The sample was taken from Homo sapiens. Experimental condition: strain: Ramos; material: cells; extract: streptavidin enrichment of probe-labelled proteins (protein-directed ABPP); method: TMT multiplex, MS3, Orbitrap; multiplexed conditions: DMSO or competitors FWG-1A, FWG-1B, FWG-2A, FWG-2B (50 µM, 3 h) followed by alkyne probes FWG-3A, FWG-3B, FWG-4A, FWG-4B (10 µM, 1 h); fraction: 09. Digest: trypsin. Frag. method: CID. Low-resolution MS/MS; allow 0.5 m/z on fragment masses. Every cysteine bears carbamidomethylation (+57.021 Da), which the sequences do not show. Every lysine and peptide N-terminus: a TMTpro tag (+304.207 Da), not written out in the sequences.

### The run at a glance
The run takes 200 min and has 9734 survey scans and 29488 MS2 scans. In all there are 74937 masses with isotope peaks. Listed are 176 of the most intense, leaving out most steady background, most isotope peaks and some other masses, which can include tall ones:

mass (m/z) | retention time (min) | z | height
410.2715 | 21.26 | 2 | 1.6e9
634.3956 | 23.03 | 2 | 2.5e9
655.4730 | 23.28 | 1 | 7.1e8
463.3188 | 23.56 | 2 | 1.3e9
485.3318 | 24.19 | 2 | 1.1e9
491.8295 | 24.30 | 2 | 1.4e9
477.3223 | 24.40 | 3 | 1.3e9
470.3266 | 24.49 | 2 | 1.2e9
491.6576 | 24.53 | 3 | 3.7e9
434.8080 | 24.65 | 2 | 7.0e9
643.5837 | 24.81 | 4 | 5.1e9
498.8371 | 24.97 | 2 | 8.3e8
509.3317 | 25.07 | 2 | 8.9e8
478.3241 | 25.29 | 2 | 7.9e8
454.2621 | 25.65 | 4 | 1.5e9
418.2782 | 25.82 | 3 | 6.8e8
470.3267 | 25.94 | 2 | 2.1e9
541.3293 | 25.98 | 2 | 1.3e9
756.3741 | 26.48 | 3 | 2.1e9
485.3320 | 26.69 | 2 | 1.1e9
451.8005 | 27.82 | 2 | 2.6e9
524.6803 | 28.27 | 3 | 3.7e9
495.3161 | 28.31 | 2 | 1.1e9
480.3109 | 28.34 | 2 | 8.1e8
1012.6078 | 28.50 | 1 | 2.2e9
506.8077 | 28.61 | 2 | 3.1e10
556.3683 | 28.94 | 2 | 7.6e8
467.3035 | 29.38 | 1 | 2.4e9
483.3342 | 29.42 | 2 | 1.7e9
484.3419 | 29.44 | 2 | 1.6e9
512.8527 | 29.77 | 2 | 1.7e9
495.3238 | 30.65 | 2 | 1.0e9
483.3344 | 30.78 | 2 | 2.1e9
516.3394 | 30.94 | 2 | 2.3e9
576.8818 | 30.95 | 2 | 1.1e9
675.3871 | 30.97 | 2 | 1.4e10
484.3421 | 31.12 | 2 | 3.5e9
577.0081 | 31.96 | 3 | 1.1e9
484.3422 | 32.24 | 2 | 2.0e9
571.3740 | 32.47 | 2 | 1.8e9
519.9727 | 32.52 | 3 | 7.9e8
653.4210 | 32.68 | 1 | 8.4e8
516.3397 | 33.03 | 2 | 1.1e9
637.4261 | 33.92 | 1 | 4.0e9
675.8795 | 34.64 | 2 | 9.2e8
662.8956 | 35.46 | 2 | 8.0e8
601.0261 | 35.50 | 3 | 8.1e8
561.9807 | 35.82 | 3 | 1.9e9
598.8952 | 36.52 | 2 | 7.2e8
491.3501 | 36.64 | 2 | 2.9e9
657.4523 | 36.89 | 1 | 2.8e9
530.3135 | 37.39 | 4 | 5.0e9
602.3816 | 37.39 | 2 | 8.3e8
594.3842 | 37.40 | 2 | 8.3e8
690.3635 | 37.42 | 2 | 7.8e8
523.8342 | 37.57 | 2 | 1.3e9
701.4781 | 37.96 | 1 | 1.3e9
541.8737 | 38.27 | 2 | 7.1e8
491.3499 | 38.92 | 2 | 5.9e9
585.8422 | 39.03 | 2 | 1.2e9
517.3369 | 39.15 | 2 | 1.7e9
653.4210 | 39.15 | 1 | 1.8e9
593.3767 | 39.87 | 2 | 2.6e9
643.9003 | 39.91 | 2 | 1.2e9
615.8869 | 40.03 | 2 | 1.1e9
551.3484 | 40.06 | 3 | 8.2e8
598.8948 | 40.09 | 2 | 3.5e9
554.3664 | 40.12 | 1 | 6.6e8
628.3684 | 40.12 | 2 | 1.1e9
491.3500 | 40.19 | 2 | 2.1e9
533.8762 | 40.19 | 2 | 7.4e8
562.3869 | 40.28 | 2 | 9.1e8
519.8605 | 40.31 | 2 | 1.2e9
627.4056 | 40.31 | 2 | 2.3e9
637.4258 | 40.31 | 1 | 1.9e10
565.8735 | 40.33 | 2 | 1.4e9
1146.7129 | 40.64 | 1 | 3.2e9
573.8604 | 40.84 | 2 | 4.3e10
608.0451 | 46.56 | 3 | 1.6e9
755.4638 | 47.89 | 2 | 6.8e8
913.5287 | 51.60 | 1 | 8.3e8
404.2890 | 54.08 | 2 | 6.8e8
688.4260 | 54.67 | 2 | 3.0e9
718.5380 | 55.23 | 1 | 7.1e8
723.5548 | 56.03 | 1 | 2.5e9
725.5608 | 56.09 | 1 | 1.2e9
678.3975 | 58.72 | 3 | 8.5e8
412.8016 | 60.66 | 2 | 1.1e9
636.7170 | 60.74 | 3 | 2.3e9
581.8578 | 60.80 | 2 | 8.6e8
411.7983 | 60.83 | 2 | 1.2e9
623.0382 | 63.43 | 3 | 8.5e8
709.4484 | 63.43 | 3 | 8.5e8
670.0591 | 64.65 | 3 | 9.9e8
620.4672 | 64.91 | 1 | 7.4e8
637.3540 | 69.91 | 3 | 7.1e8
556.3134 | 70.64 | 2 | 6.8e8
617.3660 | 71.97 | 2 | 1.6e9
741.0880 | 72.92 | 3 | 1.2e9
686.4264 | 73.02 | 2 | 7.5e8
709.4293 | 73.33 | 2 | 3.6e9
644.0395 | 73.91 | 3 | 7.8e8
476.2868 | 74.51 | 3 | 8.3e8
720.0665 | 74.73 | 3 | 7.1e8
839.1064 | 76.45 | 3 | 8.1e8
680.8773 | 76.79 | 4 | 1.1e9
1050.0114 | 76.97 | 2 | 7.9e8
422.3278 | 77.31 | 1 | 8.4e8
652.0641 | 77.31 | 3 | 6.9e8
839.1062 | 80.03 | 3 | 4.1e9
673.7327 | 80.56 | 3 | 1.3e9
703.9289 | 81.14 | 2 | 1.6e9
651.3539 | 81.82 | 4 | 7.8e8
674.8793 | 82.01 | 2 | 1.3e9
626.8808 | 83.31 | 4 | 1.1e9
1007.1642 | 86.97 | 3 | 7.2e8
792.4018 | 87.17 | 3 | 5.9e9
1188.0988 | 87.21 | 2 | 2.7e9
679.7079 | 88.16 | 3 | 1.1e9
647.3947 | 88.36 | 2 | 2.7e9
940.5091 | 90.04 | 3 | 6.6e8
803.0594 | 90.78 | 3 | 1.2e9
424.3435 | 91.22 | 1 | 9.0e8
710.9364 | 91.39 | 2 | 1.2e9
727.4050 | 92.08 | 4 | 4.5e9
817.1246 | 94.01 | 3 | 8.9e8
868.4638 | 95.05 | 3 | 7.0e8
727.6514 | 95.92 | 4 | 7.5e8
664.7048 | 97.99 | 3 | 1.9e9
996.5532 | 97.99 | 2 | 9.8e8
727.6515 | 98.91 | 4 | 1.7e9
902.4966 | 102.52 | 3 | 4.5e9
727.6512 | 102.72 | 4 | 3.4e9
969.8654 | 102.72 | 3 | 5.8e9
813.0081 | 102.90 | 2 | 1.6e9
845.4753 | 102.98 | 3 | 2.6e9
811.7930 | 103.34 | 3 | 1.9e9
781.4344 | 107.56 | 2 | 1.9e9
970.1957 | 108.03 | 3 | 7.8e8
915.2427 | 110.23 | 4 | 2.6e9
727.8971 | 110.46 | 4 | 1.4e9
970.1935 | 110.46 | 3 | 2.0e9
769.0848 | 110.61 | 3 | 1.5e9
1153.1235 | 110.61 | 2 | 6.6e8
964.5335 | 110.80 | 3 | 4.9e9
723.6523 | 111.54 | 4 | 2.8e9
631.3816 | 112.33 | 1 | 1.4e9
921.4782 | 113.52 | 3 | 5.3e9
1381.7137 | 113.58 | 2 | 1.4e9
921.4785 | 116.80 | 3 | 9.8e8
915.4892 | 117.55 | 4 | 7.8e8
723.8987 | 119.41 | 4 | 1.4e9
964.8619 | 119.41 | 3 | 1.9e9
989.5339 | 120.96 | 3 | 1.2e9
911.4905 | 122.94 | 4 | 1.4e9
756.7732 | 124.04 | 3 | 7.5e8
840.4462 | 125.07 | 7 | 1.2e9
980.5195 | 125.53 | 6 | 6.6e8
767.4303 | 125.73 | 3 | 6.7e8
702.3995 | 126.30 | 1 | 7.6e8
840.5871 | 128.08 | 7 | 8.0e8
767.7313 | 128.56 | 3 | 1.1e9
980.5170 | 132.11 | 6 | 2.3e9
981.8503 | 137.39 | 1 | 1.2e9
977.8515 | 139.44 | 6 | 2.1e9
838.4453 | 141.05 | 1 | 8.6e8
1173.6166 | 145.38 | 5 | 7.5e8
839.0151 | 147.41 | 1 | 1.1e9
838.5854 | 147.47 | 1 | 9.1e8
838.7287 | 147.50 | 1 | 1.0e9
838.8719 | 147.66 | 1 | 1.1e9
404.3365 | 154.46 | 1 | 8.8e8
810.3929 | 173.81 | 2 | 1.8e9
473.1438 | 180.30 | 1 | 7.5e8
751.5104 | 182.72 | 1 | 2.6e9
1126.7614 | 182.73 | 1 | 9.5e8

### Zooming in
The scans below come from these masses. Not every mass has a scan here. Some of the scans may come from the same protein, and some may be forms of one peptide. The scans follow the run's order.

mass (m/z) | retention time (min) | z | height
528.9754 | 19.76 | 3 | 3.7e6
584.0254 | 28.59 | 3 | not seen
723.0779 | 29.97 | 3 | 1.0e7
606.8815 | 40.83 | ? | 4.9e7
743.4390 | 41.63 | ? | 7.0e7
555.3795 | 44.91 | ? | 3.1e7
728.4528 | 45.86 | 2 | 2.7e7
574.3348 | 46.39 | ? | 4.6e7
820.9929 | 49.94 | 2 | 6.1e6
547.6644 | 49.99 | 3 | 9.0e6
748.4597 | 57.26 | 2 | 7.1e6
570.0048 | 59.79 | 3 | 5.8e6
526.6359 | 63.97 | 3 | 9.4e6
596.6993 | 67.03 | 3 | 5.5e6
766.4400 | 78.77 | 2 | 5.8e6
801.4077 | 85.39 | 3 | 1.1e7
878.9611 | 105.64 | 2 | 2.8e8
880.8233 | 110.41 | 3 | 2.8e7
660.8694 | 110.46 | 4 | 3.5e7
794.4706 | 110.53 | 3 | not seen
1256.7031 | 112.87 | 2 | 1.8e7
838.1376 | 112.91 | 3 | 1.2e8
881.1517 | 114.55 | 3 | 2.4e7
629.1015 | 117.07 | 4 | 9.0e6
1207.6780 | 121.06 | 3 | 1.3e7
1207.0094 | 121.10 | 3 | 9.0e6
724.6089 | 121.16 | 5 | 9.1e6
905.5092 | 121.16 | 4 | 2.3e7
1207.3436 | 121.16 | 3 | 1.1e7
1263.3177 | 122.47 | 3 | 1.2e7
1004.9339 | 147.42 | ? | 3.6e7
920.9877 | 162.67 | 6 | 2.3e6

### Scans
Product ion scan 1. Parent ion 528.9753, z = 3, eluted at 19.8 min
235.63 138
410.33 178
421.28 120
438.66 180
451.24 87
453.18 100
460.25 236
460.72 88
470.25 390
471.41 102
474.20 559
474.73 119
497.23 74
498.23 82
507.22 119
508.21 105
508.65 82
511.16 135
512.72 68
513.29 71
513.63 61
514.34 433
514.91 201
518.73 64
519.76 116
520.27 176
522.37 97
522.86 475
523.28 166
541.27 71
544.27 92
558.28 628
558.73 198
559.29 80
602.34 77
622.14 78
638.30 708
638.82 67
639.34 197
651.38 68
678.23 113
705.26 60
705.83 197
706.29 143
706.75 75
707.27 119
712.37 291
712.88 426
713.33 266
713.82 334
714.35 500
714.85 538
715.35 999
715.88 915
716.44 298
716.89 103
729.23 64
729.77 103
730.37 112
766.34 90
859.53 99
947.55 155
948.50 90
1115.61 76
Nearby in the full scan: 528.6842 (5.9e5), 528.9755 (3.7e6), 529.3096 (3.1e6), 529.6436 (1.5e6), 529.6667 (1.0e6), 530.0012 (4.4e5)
Labelled peaks:
| m/z | ion |
|---|---|
| 470.25 | y4 |
| 235.63 | y4²⁺ |
| 541.27 | y5 |
| 638.30 | y6 |
| 766.34 | y8 |
| 410.33 | b5²⁺ |
| 438.66 | b6²⁺ |
| 947.55 | b7 |
| 474.20 | b7²⁺ |
| 522.86 | b8²⁺ |
| 1115.61 | b9 |
| 558.28 | b9²⁺ |
| 705.83 | b12²⁺ |
| 453.18 | y4-NH3 |
| 602.34 | b3-NH3 |
| 714.35 | b4-H2O |
| 715.35 | b4-NH3 |
| 471.41 | y4 13C |
| 948.50 | b7 13C |
Match: RGTLSGAPAPPTR
Confidence: near certain

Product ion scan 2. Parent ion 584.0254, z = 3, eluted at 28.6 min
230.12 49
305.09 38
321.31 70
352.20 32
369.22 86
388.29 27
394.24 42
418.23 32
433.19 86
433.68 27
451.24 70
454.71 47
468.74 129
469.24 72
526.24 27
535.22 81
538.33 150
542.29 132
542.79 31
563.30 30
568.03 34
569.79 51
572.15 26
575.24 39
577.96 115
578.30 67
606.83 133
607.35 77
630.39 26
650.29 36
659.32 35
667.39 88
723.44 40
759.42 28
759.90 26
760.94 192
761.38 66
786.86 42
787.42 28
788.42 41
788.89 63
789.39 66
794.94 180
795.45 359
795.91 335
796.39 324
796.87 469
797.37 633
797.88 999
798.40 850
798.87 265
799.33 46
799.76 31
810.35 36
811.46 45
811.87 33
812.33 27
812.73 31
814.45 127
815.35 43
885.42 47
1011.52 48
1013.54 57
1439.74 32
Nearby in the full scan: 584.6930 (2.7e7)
Labelled peaks:
| m/z | ion |
|---|---|
| 451.24 | y1 |
| 538.33 | y2 |
| 667.39 | y3 |
| 814.45 | y4 |
| 885.42 | y5 |
| 1013.54 | y6 |
| 369.22 | b1²⁺ |
| 468.74 | b3²⁺ |
| 542.29 | b4²⁺ |
| 606.83 | b5²⁺ |
| 433.19 | b2²⁺ or y1-H2O |
| 577.96 | precursor-H2O³⁺ |
| 815.35 | y4 13C |
Match: KQAFESK
Confidence: near certain

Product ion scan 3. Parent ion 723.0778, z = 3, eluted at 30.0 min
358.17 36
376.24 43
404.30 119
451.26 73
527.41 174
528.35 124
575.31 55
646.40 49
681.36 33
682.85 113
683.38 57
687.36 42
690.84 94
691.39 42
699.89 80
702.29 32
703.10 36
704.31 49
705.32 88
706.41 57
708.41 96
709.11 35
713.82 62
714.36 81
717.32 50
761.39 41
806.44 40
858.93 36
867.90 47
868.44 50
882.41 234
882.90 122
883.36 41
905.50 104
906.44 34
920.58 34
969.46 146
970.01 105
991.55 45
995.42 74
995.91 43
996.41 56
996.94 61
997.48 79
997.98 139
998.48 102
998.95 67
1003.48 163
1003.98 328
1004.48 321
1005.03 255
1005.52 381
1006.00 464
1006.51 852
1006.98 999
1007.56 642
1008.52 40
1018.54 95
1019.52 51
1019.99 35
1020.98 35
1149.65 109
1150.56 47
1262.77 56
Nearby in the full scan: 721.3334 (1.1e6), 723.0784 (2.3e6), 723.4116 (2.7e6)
Labelled peaks:
| m/z | ion |
|---|---|
| 451.26 | y1 |
| 920.58 | y5 |
| 991.55 | y6 |
| 1149.65 | y8 |
| 575.31 | y8²⁺ |
| 1262.77 | y9 |
| 681.36 | y10²⁺ |
| 761.39 | y11²⁺ |
| 882.41 | y13²⁺ |
| 404.30 | b1 |
| 646.40 | b3 |
| 806.44 | b4 |
| 905.50 | b5 |
| 1018.54 | b6 |
| 858.93 | b13²⁺ |
| 376.24 | a1 |
| 906.44 | b5 13C |
| 1019.52 | b6 13C |
| 1150.56 | y8 13C |
Match: VNQCVIGTAQANRK
Confidence: very likely

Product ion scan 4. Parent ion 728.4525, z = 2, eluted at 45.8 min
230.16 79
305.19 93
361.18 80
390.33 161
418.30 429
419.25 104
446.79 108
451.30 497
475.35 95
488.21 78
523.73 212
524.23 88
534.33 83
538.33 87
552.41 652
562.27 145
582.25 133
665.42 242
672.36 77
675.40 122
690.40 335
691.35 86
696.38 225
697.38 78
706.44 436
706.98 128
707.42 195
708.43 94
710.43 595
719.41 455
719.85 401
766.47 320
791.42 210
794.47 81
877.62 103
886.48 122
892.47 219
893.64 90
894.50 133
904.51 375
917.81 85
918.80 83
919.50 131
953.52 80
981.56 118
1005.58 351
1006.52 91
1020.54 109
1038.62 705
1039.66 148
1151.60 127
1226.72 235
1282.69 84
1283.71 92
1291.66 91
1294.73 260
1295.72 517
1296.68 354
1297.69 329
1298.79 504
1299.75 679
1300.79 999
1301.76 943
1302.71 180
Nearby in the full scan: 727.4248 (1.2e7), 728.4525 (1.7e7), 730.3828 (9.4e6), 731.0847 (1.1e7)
Labelled peaks:
| m/z | ion |
|---|---|
| 451.30 | y1 |
| 552.41 | y2 |
| 665.42 | y3 |
| 766.47 | y4 |
| 894.50 | y5 |
| 981.56 | y6 |
| 1038.62 | y7 |
| 418.30 | b1 |
| 475.35 | b2 |
| 562.27 | b3 |
| 690.40 | b4 |
| 791.42 | b5 |
| 904.51 | b6 |
| 1005.58 | b7 |
| 672.36 | b4-H2O |
| 886.48 | b6-H2O |
| 390.33 | a1 |
| 534.33 | a3 or y2-H2O |
| 719.41 | precursor-H2O²⁺ |
| 419.25 | b1 13C |
| 691.35 | b4 13C |
| 1006.52 | b7 13C |
| 1039.66 | y7 13C |
Match: LGSQTLTK
Confidence: near certain

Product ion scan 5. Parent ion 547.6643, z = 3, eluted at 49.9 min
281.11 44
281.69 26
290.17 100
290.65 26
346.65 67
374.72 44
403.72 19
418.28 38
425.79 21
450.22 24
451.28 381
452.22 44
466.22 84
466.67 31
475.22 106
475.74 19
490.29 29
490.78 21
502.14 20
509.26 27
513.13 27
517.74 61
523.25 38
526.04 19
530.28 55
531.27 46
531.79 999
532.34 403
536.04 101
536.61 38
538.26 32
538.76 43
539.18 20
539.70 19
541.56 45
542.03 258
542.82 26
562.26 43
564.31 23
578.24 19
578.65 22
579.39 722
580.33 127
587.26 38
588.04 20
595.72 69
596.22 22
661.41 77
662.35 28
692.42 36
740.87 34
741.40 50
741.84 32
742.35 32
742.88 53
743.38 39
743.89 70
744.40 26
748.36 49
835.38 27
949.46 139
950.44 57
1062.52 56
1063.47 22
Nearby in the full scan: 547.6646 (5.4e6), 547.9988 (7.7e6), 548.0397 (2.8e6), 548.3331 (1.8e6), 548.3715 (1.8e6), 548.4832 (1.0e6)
Labelled peaks:
| m/z | ion |
|---|---|
| 451.28 | y1 |
| 579.39 | y2 |
| 290.17 | y2²⁺ |
| 692.42 | y3 |
| 490.78 | y6²⁺ |
| 418.28 | b1 |
| 661.41 | b4 |
| 748.36 | b5 |
| 374.72 | b5²⁺ |
| 835.38 | b6 |
| 949.46 | b7 |
| 475.22 | b7²⁺ |
| 1062.52 | b8 |
| 531.79 | b8²⁺ |
| 466.22 | b7-H2O²⁺ |
| 542.03 | precursor-H2O³⁺ |
| 452.22 | y1 13C |
| 580.33 | y2 13C |
| 662.35 | b4 13C |
| 950.44 | b7 13C |
| 1063.47 | b8 13C |
Match: LSGVSSNIQK
Confidence: near certain

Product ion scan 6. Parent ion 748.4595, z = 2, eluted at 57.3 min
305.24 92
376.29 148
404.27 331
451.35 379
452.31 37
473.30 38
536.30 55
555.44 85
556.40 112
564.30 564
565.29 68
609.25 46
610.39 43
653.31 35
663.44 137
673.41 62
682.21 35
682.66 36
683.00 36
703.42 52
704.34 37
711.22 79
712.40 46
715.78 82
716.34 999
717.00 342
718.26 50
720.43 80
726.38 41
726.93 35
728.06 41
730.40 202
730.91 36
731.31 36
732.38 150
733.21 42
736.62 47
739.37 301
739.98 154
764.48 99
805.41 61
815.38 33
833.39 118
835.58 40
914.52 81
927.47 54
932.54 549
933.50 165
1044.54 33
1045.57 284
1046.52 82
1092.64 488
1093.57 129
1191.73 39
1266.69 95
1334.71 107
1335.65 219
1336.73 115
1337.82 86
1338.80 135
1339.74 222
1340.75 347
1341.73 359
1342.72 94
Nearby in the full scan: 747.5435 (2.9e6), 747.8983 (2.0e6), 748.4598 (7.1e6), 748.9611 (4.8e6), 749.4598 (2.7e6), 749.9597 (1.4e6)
Labelled peaks:
| m/z | ion |
|---|---|
| 451.35 | y1 |
| 663.44 | y3 |
| 764.48 | y4 |
| 835.58 | y5 |
| 1092.64 | y7 |
| 404.27 | b1 |
| 732.38 | b4 |
| 833.39 | b5 |
| 1045.57 | b7 |
| 815.38 | b5-H2O |
| 914.52 | b6-H2O |
| 376.29 | a1 |
| 536.30 | a2 |
| 805.41 | a5 |
| 564.30 | b2 or y2 |
| 932.54 | y6 or b6 |
| 739.37 | precursor-H2O²⁺ |
| 452.31 | y1 13C |
| 733.21 | b4 13C |
| 1046.52 | b7 13C |
| 1093.57 | y7 13C |
Match: VCPATVIK
Confidence: near certain

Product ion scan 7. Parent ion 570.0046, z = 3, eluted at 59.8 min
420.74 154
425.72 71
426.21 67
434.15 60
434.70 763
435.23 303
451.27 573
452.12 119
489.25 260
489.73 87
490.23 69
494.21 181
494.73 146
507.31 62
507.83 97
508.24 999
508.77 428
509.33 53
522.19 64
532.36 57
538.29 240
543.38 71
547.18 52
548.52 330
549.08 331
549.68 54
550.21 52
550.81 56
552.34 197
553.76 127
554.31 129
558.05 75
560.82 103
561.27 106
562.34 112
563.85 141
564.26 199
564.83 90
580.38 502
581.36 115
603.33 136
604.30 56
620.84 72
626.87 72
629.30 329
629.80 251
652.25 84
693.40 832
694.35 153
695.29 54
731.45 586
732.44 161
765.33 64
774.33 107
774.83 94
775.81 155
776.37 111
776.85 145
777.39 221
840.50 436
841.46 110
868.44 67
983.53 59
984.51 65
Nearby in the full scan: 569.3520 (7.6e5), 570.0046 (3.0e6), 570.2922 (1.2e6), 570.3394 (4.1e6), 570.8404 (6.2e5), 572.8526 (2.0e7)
Labelled peaks:
| m/z | ion |
|---|---|
| 451.27 | y1 |
| 580.38 | y2 |
| 693.40 | y3 |
| 840.50 | y4 |
| 420.74 | y4²⁺ |
| 489.25 | y5²⁺ |
| 603.33 | b3 |
| 731.45 | b4 |
| 868.44 | b5 |
| 434.70 | b5²⁺ |
| 508.24 | b6²⁺ |
| 629.30 | b8²⁺ |
| 562.34 | y2-H2O |
| 564.26 | precursor-H2O³⁺ |
| 452.12 | y1 13C |
| 581.36 | y2 13C |
| 604.30 | b3 13C |
| 694.35 | y3 13C |
| 732.44 | b4 13C |
| 841.46 | y4 13C |
Match: QGLQHFLEK
Confidence: near certain

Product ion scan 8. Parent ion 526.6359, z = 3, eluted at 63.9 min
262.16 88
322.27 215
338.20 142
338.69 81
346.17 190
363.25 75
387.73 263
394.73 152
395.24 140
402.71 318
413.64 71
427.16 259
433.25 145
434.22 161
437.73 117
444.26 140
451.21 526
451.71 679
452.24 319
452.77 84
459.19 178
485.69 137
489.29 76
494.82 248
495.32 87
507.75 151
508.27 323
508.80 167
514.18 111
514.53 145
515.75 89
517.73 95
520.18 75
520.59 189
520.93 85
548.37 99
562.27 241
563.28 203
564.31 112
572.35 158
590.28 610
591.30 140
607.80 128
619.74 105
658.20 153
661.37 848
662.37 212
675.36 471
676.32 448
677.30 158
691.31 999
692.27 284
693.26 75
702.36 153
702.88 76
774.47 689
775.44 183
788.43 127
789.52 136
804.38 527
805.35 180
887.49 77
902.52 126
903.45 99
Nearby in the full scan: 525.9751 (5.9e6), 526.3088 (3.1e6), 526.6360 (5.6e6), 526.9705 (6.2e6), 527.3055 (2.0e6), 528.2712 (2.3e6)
Labelled peaks:
| m/z | ion |
|---|---|
| 427.16 | y3 |
| 590.28 | y4 |
| 691.31 | y5 |
| 346.17 | y5²⁺ |
| 804.38 | y6 |
| 402.71 | y6²⁺ |
| 459.19 | y7²⁺ |
| 489.29 | b2 |
| 661.37 | b4 |
| 774.47 | b5 |
| 387.73 | b5²⁺ |
| 887.49 | b6 |
| 444.26 | b6²⁺ |
| 702.36 | b10²⁺ |
| 572.35 | b3-H2O |
| 494.82 | y8²⁺ or b7²⁺ |
| 520.93 | precursor-H2O³⁺ |
| 591.30 | y4 13C |
| 662.37 | b4 13C |
| 692.27 | y5 13C |
| 775.44 | b5 13C |
| 805.35 | y6 13C |
Match: ALTAIITYHDR
Confidence: near certain

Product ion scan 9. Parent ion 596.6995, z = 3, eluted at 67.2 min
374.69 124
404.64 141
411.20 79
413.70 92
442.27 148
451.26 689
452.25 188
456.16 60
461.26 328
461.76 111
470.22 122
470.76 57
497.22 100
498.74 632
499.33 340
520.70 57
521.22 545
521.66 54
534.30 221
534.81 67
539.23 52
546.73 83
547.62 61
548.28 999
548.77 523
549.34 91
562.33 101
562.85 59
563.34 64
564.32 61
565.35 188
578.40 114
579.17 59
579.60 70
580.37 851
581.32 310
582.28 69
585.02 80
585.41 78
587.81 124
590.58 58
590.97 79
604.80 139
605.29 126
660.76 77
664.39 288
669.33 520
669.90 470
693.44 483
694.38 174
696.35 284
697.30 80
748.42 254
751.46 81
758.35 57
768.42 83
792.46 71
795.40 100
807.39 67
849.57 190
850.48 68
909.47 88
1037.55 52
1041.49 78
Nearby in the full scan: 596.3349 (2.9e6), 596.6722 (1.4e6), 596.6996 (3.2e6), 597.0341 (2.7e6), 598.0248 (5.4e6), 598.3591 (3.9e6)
Labelled peaks:
| m/z | ion |
|---|---|
| 451.26 | y1 |
| 580.37 | y2 |
| 693.44 | y3 |
| 792.46 | y4 |
| 849.57 | y5 |
| 442.27 | b1 |
| 413.70 | b5²⁺ |
| 470.22 | b6²⁺ |
| 498.74 | b7²⁺ |
| 548.28 | b8²⁺ |
| 604.80 | b9²⁺ |
| 669.33 | b10²⁺ |
| 562.33 | y2-H2O |
| 461.26 | b6-H2O²⁺ |
| 452.25 | y1 13C |
| 581.32 | y2 13C |
| 694.38 | y3 13C |
| 850.48 | y5 13C |
Match: HPSLSIGVLEK
Confidence: near certain

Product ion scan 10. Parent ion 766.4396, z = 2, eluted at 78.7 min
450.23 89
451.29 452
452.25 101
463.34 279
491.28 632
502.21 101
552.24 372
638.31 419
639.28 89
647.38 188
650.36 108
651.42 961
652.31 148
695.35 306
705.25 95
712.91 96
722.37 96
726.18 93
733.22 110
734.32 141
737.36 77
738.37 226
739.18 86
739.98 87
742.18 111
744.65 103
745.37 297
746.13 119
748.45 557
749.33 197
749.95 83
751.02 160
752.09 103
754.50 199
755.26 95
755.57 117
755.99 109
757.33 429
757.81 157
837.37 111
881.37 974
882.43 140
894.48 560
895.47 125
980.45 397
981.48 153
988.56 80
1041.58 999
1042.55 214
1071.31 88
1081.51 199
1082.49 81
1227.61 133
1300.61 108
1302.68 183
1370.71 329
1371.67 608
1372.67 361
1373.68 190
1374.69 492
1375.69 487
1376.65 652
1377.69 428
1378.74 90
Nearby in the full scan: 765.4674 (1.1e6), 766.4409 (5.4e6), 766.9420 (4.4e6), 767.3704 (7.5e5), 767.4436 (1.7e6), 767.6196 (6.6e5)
Labelled peaks:
| m/z | ion |
|---|---|
| 451.29 | y1 |
| 552.24 | y2 |
| 651.42 | y3 |
| 738.37 | y4 |
| 894.48 | y5 |
| 1041.58 | y6 |
| 491.28 | b2 |
| 638.31 | b3 |
| 881.37 | b5 |
| 980.45 | b6 |
| 1081.51 | b7 |
| 463.34 | a2 |
| 757.33 | precursor-H2O²⁺ |
| 452.25 | y1 13C |
| 639.28 | b3 13C |
| 652.31 | y3 13C |
| 739.18 | y4 13C |
| 882.43 | b5 13C |
| 895.47 | y5 13C |
| 981.48 | b6 13C |
| 1042.55 | y6 13C |
| 1082.49 | b7 13C |
Match: DAM(ox)RSVTK
Confidence: near certain

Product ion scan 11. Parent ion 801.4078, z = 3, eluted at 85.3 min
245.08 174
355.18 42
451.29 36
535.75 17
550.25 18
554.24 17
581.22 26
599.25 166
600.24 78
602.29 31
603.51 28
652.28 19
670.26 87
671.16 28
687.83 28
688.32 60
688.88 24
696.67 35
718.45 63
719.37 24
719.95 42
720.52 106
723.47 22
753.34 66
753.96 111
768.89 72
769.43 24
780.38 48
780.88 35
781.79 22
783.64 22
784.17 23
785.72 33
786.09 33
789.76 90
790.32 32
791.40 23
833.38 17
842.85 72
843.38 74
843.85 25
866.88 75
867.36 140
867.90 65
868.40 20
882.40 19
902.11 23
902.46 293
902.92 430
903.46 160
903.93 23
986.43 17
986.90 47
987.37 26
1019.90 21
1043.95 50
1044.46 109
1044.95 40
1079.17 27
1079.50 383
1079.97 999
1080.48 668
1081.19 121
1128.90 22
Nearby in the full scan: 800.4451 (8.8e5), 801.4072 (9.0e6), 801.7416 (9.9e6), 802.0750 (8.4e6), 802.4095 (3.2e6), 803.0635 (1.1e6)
Labelled peaks:
| m/z | ion |
|---|---|
| 245.08 | y2 |
| 599.25 | y6 |
| 670.26 | y7 |
| 867.36 | b9²⁺ |
| 902.92 | b10²⁺ |
| 1044.46 | b13²⁺ |
| 1079.97 | b14²⁺ |
| 581.22 | y6-H2O |
| 600.24 | y6 13C |
| 671.16 | y7 13C |
Match: KGCYWAMVQAPADAPE
Confidence: near certain

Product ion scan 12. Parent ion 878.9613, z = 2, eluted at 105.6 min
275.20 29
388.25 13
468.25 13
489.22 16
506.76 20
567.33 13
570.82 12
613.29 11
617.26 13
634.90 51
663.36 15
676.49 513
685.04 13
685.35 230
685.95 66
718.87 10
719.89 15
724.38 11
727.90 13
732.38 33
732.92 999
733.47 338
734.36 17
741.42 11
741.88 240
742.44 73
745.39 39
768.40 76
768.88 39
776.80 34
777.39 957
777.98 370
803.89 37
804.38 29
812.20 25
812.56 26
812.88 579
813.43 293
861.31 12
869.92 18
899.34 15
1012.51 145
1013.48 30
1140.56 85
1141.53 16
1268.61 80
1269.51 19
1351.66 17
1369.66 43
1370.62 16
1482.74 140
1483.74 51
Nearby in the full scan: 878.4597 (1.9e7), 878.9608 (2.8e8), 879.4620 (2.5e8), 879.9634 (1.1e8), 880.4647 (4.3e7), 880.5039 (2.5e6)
Labelled peaks: none made
Match: not identified

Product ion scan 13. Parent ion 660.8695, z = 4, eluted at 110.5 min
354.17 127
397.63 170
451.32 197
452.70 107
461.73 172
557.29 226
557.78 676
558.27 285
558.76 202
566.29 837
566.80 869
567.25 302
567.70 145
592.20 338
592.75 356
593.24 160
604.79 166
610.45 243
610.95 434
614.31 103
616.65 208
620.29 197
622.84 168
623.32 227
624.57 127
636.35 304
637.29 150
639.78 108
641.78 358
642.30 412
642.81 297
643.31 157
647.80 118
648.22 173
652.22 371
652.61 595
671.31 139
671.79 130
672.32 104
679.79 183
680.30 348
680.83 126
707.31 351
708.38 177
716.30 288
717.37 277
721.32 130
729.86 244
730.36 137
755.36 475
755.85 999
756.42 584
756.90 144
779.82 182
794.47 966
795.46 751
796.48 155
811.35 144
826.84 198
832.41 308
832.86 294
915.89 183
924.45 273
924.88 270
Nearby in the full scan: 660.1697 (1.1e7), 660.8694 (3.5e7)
Labelled peaks:
| m/z | ion |
|---|---|
| 622.84 | y9²⁺ |
| 680.30 | y10²⁺ |
| 707.31 | b4 |
| 794.47 | b5 |
| 642.30 | b9²⁺ |
| 755.85 | b11²⁺ |
| 636.35 | y3 or b3 |
| 708.38 | b4 13C |
Match: AFLASPEYVNLPINGNGKQ
Confidence: near certain

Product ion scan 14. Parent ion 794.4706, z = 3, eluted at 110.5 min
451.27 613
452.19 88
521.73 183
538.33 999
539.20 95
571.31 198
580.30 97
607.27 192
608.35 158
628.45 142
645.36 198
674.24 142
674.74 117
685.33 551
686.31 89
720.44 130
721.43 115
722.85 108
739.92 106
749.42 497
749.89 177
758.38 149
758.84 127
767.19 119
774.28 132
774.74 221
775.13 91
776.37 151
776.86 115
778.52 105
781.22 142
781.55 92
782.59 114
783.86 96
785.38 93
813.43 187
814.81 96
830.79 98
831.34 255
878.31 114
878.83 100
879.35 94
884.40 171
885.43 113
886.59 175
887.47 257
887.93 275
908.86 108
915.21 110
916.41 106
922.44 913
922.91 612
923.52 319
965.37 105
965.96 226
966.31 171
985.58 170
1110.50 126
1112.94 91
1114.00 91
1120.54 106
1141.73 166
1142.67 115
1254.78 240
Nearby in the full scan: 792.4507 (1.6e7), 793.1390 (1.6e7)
Labelled peaks:
| m/z | ion |
|---|---|
| 451.27 | y1 |
| 538.33 | y2 |
| 685.33 | y3 |
| 813.43 | y4 |
| 884.40 | y5 |
| 645.36 | b3 |
| 758.38 | b4 |
| 886.59 | b5 |
| 985.58 | b6 |
| 1141.73 | b8 |
| 571.31 | b8²⁺ |
| 1254.78 | b9 |
| 749.42 | b11²⁺ |
| 922.44 | b14²⁺ |
| 1110.50 | y7-NH3 |
| 452.19 | y1 13C |
| 539.20 | y2 13C |
| 686.31 | y3 13C |
| 885.43 | y5 13C |
| 1142.67 | b8 13C |
Match: QVILQVGVINEAQFSK
Confidence: near certain

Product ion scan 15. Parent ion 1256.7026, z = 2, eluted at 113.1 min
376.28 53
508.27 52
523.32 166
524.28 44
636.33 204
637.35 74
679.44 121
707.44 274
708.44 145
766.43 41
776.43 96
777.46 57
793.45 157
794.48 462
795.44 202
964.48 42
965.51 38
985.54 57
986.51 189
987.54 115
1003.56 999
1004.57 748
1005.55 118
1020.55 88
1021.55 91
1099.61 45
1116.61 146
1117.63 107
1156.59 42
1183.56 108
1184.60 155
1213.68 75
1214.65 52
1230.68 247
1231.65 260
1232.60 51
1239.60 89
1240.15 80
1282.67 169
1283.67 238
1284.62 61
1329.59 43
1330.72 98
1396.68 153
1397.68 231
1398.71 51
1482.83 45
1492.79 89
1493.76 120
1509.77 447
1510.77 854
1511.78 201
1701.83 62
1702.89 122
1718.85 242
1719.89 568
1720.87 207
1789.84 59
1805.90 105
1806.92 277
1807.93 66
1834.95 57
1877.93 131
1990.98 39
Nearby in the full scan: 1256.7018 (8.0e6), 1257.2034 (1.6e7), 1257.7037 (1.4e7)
Labelled peaks:
| m/z | ion |
|---|---|
| 508.27 | y2 |
| 793.45 | y5 |
| 1003.56 | y7 |
| 1116.61 | y8 |
| 1230.68 | y9 |
| 1492.79 | y11 |
| 1718.85 | y13 |
| 1805.90 | y14 |
| 376.28 | b1 |
| 523.32 | b2 |
| 636.33 | b3 |
| 707.44 | b4 |
| 794.48 | b5 |
| 1020.55 | b7 |
| 1183.56 | b8 |
| 1282.67 | b9 |
| 1396.68 | b10 |
| 1509.77 | b11 |
| 1719.89 | b13 |
| 985.54 | y7-H2O |
| 1099.61 | y8-NH3 |
| 1213.68 | y9-NH3 |
| 1702.89 | b13-NH3 |
| 766.43 | a5 |
| 679.44 | y4 or a4 |
| 776.43 | b5-H2O or y5-NH3 |
| 986.51 | y7-NH3 or y16-H2O²⁺ |
| 524.28 | b2 13C |
| 637.35 | b3 13C |
| 708.44 | b4 13C |
| 795.44 | b5 13C |
| 1004.57 | y7 13C |
| 1117.63 | y8 13C |
| 1214.65 | y9-NH3 13C |
| 1720.87 | b13 13C |
Match: AFLASPEYVNLPINGNGK
Confidence: near certain

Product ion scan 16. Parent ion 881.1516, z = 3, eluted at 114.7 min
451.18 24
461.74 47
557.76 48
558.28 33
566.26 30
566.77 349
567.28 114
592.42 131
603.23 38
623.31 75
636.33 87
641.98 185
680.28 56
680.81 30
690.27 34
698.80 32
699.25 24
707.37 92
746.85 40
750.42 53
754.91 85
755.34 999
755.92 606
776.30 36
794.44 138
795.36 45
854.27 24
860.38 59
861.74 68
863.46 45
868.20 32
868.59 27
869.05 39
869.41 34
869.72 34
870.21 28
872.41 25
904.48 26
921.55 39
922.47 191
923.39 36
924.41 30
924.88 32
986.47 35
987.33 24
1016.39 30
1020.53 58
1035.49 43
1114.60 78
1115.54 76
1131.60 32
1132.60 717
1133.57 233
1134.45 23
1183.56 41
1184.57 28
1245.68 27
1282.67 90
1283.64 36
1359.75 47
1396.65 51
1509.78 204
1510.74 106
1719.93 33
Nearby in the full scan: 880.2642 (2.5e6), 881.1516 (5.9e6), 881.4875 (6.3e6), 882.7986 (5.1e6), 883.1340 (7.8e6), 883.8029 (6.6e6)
Relative to scan 13, the neutral mass is about 0.98 Da heavier. The peaks in common include scan 13's b4, b5, b9²⁺, y9²⁺ and y10²⁺.
Labelled peaks:
| m/z | ion |
|---|---|
| 750.42 | y4 |
| 922.47 | y6 |
| 461.74 | y6²⁺ |
| 1035.49 | y7 |
| 1132.60 | y8 |
| 566.77 | y8²⁺ |
| 1245.68 | y9 |
| 623.31 | y9²⁺ |
| 1359.75 | y10 |
| 680.28 | y10²⁺ |
| 707.37 | b4 |
| 794.44 | b5 |
| 1020.53 | b7 |
| 1183.56 | b8 |
| 592.42 | b8²⁺ |
| 1282.67 | b9 |
| 641.98 | b9²⁺ |
| 1396.65 | b10 |
| 698.80 | b10²⁺ |
| 1509.78 | b11 |
| 755.34 | b11²⁺ |
| 1719.93 | b13 |
| 860.38 | b13²⁺ |
| 904.48 | y6-H2O |
| 1114.60 | y8-H2O |
| 863.46 | a6 |
| 636.33 | y3 or b3 |
| 795.36 | b5 13C |
| 923.39 | y6 13C |
| 1184.57 | b8 13C |
| 1283.64 | b9 13C |
| 1510.74 | b11 13C |
Match: AFLASPEYVNLPIN(deam)GNGKQ
Confidence: likely
Other candidates: AFLASPEYVNLPINGN(deam)GKQ (long shot)
The doubt is over which residue is modified.

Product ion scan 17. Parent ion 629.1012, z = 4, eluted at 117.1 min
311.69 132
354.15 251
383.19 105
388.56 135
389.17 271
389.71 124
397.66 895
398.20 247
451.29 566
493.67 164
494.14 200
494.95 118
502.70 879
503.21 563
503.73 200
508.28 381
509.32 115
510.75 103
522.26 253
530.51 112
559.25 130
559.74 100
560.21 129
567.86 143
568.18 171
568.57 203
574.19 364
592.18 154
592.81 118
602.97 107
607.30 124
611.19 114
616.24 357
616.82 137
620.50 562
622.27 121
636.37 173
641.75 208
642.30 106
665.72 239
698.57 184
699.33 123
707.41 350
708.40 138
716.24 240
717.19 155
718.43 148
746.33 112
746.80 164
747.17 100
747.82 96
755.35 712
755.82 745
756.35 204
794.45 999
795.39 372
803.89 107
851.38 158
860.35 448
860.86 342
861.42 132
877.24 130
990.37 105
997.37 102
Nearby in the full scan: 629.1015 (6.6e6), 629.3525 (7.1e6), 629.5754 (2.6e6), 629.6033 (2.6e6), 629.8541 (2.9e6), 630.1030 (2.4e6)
Against scan 15, the neutral mass is about 0.99 Da heavier. The peaks in common include that scan's b3, b4 and y2.
Labelled peaks:
| m/z | ion |
|---|---|
| 451.29 | y1 |
| 508.28 | y2 |
| 622.27 | y3 |
| 311.69 | y3²⁺ |
| 616.24 | y9²⁺ |
| 636.37 | b3 |
| 707.41 | b4 |
| 641.75 | b9²⁺ |
| 755.82 | b11²⁺ |
| 803.89 | b12²⁺ |
| 397.66 | y5²⁺ or b5²⁺ |
| 794.45 | y5 or b5 |
| 860.35 | y13²⁺ or b13²⁺ |
| 509.32 | y2 13C |
| 708.40 | b4 13C |
Match: AFLASPEYVNLPIN(deam)GNGK
Confidence: likely
Other candidates: AFLASPEYVNLPINGN(deam)GK (long shot)
The doubt is over which residue is modified.

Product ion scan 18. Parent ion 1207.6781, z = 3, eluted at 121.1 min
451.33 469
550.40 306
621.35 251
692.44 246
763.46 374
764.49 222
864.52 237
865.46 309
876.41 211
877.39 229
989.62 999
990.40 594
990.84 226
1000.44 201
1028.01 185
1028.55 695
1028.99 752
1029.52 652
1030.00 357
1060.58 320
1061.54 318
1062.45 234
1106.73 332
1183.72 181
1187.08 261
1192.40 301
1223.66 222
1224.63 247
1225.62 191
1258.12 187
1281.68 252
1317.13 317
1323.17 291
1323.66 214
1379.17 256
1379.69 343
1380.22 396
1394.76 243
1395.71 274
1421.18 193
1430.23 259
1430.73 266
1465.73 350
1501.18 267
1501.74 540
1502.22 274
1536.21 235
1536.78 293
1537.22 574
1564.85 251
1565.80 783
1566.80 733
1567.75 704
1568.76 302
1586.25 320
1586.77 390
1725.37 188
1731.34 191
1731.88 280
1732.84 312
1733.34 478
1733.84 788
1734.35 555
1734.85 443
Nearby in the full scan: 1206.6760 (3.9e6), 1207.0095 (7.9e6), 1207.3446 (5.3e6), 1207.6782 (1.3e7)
Labelled peaks:
| m/z | ion |
|---|---|
| 451.33 | y1 |
| 550.40 | y2 |
| 621.35 | y3 |
| 692.44 | y4 |
| 763.46 | y5 |
| 864.52 | y6 |
| 1106.73 | y8 |
| 1564.85 | y12 |
| 876.41 | b5 |
| 989.62 | b6 |
| 1060.58 | b7 |
| 1223.66 | b8 |
| 1028.55 | b13²⁺ |
| 1183.72 | b16-H2O²⁺ |
| 764.49 | y5 13C |
Match: SLQENIAYGLTQKPTMEEITAAAVK at M+2
Confidence: likely
Other candidates: SLQEN(deam)IAYGLTQKPTMEEITAAAVK at M+1 (long shot)
Deamidation and a 13C precursor both add about 1 Da.

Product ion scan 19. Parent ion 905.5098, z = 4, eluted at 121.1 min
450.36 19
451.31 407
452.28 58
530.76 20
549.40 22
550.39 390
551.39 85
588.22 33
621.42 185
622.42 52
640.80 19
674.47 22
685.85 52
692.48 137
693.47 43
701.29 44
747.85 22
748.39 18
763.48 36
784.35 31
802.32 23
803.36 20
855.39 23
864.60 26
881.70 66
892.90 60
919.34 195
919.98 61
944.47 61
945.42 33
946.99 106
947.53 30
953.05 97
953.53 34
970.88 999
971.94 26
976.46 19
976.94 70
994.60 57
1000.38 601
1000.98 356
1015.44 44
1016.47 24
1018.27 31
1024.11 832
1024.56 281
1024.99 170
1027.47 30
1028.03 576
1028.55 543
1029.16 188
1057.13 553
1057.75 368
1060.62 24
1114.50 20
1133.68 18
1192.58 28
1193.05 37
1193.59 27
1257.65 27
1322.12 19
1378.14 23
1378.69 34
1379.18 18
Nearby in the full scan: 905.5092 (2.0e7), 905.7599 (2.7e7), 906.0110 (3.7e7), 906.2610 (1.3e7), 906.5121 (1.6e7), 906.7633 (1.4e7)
Labelled peaks:
| m/z | ion |
|---|---|
| 451.31 | y1 |
| 550.39 | y2 |
| 621.42 | y3 |
| 692.48 | y4 |
| 763.48 | y5 |
| 864.60 | y6 |
| 1060.62 | b7 |
| 1028.03 | b13²⁺ |
| 1192.58 | b16²⁺ |
| 674.47 | y4-H2O |
| 452.28 | y1 13C |
| 551.39 | y2 13C |
| 622.42 | y3 13C |
| 693.47 | y4 13C |
Match: SLQENIAYGLTQKPTMEEITAAAVK
Confidence: near certain

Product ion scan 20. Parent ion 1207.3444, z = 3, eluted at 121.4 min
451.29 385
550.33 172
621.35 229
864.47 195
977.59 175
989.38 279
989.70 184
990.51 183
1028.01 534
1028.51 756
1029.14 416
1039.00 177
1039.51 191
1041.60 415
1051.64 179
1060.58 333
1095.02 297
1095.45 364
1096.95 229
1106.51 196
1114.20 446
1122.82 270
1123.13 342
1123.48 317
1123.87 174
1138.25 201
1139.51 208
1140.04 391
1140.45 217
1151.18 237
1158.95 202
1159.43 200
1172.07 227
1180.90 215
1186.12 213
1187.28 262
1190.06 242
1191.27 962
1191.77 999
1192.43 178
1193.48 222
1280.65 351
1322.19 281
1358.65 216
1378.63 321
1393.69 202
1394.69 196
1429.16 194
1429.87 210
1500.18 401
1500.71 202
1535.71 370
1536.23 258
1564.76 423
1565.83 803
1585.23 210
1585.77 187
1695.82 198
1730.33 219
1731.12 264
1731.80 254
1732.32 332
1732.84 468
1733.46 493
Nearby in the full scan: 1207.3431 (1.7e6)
Against scan 19, this peptide measures about 1.00 Da heavier. The peaks in common include scan 19's b7, b13²⁺, y1, y2, y3 and y6.
Labelled peaks:
| m/z | ion |
|---|---|
| 451.29 | y1 |
| 550.33 | y2 |
| 621.35 | y3 |
| 864.47 | y6 |
| 977.59 | y7 |
| 1106.51 | y8 |
| 1564.76 | y12 |
| 1114.20 | y15²⁺ |
| 1429.87 | y21²⁺ |
| 1039.51 | y23³⁺ |
| 1060.58 | b7 |
| 1393.69 | b10 |
| 1028.51 | b13²⁺ |
| 1193.48 | b16²⁺ |
| 1322.19 | b18²⁺ |
| 1378.63 | b19²⁺ |
| 1429.16 | b20²⁺ |
| 1500.18 | b22²⁺ |
| 1535.71 | b23²⁺ |
| 1585.23 | b24²⁺ |
| 1280.65 | b9 or y18²⁺ |
| 1394.69 | b10 13C |
Match: SLQENIAYGLTQ(deam)KPTMEEITAAAVK
Confidence: likely
Other candidates: SLQENIAYGLTQKPTMEEITAAAVK at M+1 (long shot)
Deamidation and a 13C precursor both add about 1 Da.

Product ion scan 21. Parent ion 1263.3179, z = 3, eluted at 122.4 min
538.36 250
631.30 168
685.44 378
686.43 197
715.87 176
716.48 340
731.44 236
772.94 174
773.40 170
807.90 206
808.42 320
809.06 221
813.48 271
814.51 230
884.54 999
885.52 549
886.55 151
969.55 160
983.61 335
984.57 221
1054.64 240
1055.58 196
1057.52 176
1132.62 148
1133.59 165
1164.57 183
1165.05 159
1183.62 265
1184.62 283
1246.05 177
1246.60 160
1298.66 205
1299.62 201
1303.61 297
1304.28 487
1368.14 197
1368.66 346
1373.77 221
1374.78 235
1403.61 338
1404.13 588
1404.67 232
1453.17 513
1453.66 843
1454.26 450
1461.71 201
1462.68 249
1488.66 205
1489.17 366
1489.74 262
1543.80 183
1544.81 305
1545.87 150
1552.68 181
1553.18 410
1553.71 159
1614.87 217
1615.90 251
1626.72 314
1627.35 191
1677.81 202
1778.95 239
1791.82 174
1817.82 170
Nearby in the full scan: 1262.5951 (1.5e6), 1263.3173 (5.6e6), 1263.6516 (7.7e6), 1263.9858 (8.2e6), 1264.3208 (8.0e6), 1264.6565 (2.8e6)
Labelled peaks:
| m/z | ion |
|---|---|
| 538.36 | y2 |
| 685.44 | y3 |
| 813.48 | y4 |
| 884.54 | y5 |
| 983.61 | y6 |
| 1054.64 | y7 |
| 1183.62 | y8 |
| 1298.66 | y9 |
| 1461.71 | y10 |
| 731.44 | b4 |
| 969.55 | b6 |
| 1132.62 | b7 |
| 1373.77 | b9 |
| 715.87 | b10²⁺ |
| 772.94 | b11²⁺ |
| 1614.87 | b12 |
| 808.42 | b12²⁺ |
| 1164.57 | b18²⁺ |
| 1246.05 | b19²⁺ |
| 1303.61 | b20²⁺ |
| 1368.14 | b21²⁺ |
| 1403.61 | b22²⁺ |
| 1453.17 | b23²⁺ |
| 1488.66 | b24²⁺ |
| 1552.68 | b25²⁺ |
| 686.43 | y3 13C |
| 885.52 | y5 13C |
| 984.57 | y6 13C |
| 1055.58 | y7 13C |
| 1299.62 | y9 13C |
| 1374.78 | b9 13C |
| 1615.90 | b12 13C |
Match: LLAETHYQLGLAYGYNSQYDEAVAQFSK
Confidence: near certain

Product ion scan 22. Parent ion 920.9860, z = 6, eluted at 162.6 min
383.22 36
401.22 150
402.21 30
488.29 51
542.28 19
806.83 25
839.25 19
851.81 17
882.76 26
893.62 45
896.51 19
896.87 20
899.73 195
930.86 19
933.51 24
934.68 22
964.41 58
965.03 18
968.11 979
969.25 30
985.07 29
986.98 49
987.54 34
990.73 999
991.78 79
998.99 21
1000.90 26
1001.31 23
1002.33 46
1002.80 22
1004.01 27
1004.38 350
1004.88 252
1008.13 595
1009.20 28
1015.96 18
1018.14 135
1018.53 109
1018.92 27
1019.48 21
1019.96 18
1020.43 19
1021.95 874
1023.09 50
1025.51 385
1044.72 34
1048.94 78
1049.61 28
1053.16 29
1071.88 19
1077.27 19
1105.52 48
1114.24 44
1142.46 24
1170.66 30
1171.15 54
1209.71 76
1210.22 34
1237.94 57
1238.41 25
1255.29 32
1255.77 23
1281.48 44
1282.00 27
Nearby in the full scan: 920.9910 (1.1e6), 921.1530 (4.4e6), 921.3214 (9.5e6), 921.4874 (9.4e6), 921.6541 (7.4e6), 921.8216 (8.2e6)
Labelled peaks: none made
Match: unassigned

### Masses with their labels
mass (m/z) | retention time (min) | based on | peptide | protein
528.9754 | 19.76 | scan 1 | RGTLSGAPAPPTR | KIFC1
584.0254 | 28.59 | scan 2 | KQAFESK | GIMAP2
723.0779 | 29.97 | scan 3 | VNQCVIGTAQANRK | KIFC1
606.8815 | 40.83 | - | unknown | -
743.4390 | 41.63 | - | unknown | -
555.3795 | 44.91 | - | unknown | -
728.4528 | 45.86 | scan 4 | LGSQTLTK | GIMAP2
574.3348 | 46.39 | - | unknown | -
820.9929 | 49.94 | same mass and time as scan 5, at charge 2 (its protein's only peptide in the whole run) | LSGVSSNIQK | ARHGAP30 (rests on one peptide)
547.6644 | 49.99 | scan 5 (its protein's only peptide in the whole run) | LSGVSSNIQK | ARHGAP30 (rests on one peptide)
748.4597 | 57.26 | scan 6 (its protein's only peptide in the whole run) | VCPATVIK | KIF18B (rests on one peptide)
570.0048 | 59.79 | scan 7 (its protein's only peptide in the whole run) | QGLQHFLEK | SNX11 (rests on one peptide)
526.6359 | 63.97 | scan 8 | ALTAIITYHDR | GPAT4
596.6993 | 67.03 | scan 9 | HPSLSIGVLEK | L2HGDH
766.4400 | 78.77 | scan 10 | DAM(ox)RSVTK | DDX56
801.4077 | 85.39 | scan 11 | KGCYWAMVQAPADAPE | TAP1
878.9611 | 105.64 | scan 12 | unknown | -
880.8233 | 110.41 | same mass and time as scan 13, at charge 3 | AFLASPEYVNLPINGNGKQ | GSTP1
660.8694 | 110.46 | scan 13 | AFLASPEYVNLPINGNGKQ | GSTP1
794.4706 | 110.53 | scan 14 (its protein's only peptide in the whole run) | QVILQVGVINEAQFSK | DSC1, a contaminant (rests on one peptide)
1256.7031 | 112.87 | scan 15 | AFLASPEYVNLPINGNGK | GSTP1
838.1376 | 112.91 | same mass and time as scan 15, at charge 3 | AFLASPEYVNLPINGNGK | GSTP1
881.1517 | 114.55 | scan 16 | AFLASPEYVNLPIN(deam)GNGKQ (site uncertain) | GSTP1
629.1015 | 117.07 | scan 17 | AFLASPEYVNLPIN(deam)GNGK (site uncertain) | GSTP1
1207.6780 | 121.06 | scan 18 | SLQENIAYGLTQKPTMEEITAAAVK at M+2 (uncertain) | TAP1
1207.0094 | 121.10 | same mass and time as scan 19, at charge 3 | SLQENIAYGLTQKPTMEEITAAAVK | TAP1
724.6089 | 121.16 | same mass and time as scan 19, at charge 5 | SLQENIAYGLTQKPTMEEITAAAVK | TAP1
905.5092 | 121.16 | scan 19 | SLQENIAYGLTQKPTMEEITAAAVK | TAP1
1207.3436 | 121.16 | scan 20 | SLQENIAYGLTQ(deam)KPTMEEITAAAVK (uncertain) | TAP1
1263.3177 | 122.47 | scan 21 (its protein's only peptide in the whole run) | LLAETHYQLGLAYGYNSQYDEAVAQFSK | NASP (rests on one peptide)
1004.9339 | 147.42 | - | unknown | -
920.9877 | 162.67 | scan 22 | unknown | -

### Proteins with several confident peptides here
- Scans 1 and 3: 2 peptides of Kinesin-like protein KIFC1 (KIFC1, Q9BW19). These scans cover residues 357-369 and 660-673 of its 673 residues.
- Scans 2 and 4: 2 peptides of GTPase IMAP family member 2 (GIMAP2, Q9UG22). These scans cover residues 45-59 of its 337 residues.
- Scans 11, 18, 19 and 20: 2 peptides of Antigen peptide transporter 1 (TAP1, Q03518). These scans cover residues 594-618 and 733-748 of its 748 residues.
- Scans 13, 15, 16 and 17: 2 peptides of Glutathione S-transferase P (GSTP1, P09211). These scans cover residues 192-210 of its 210 residues.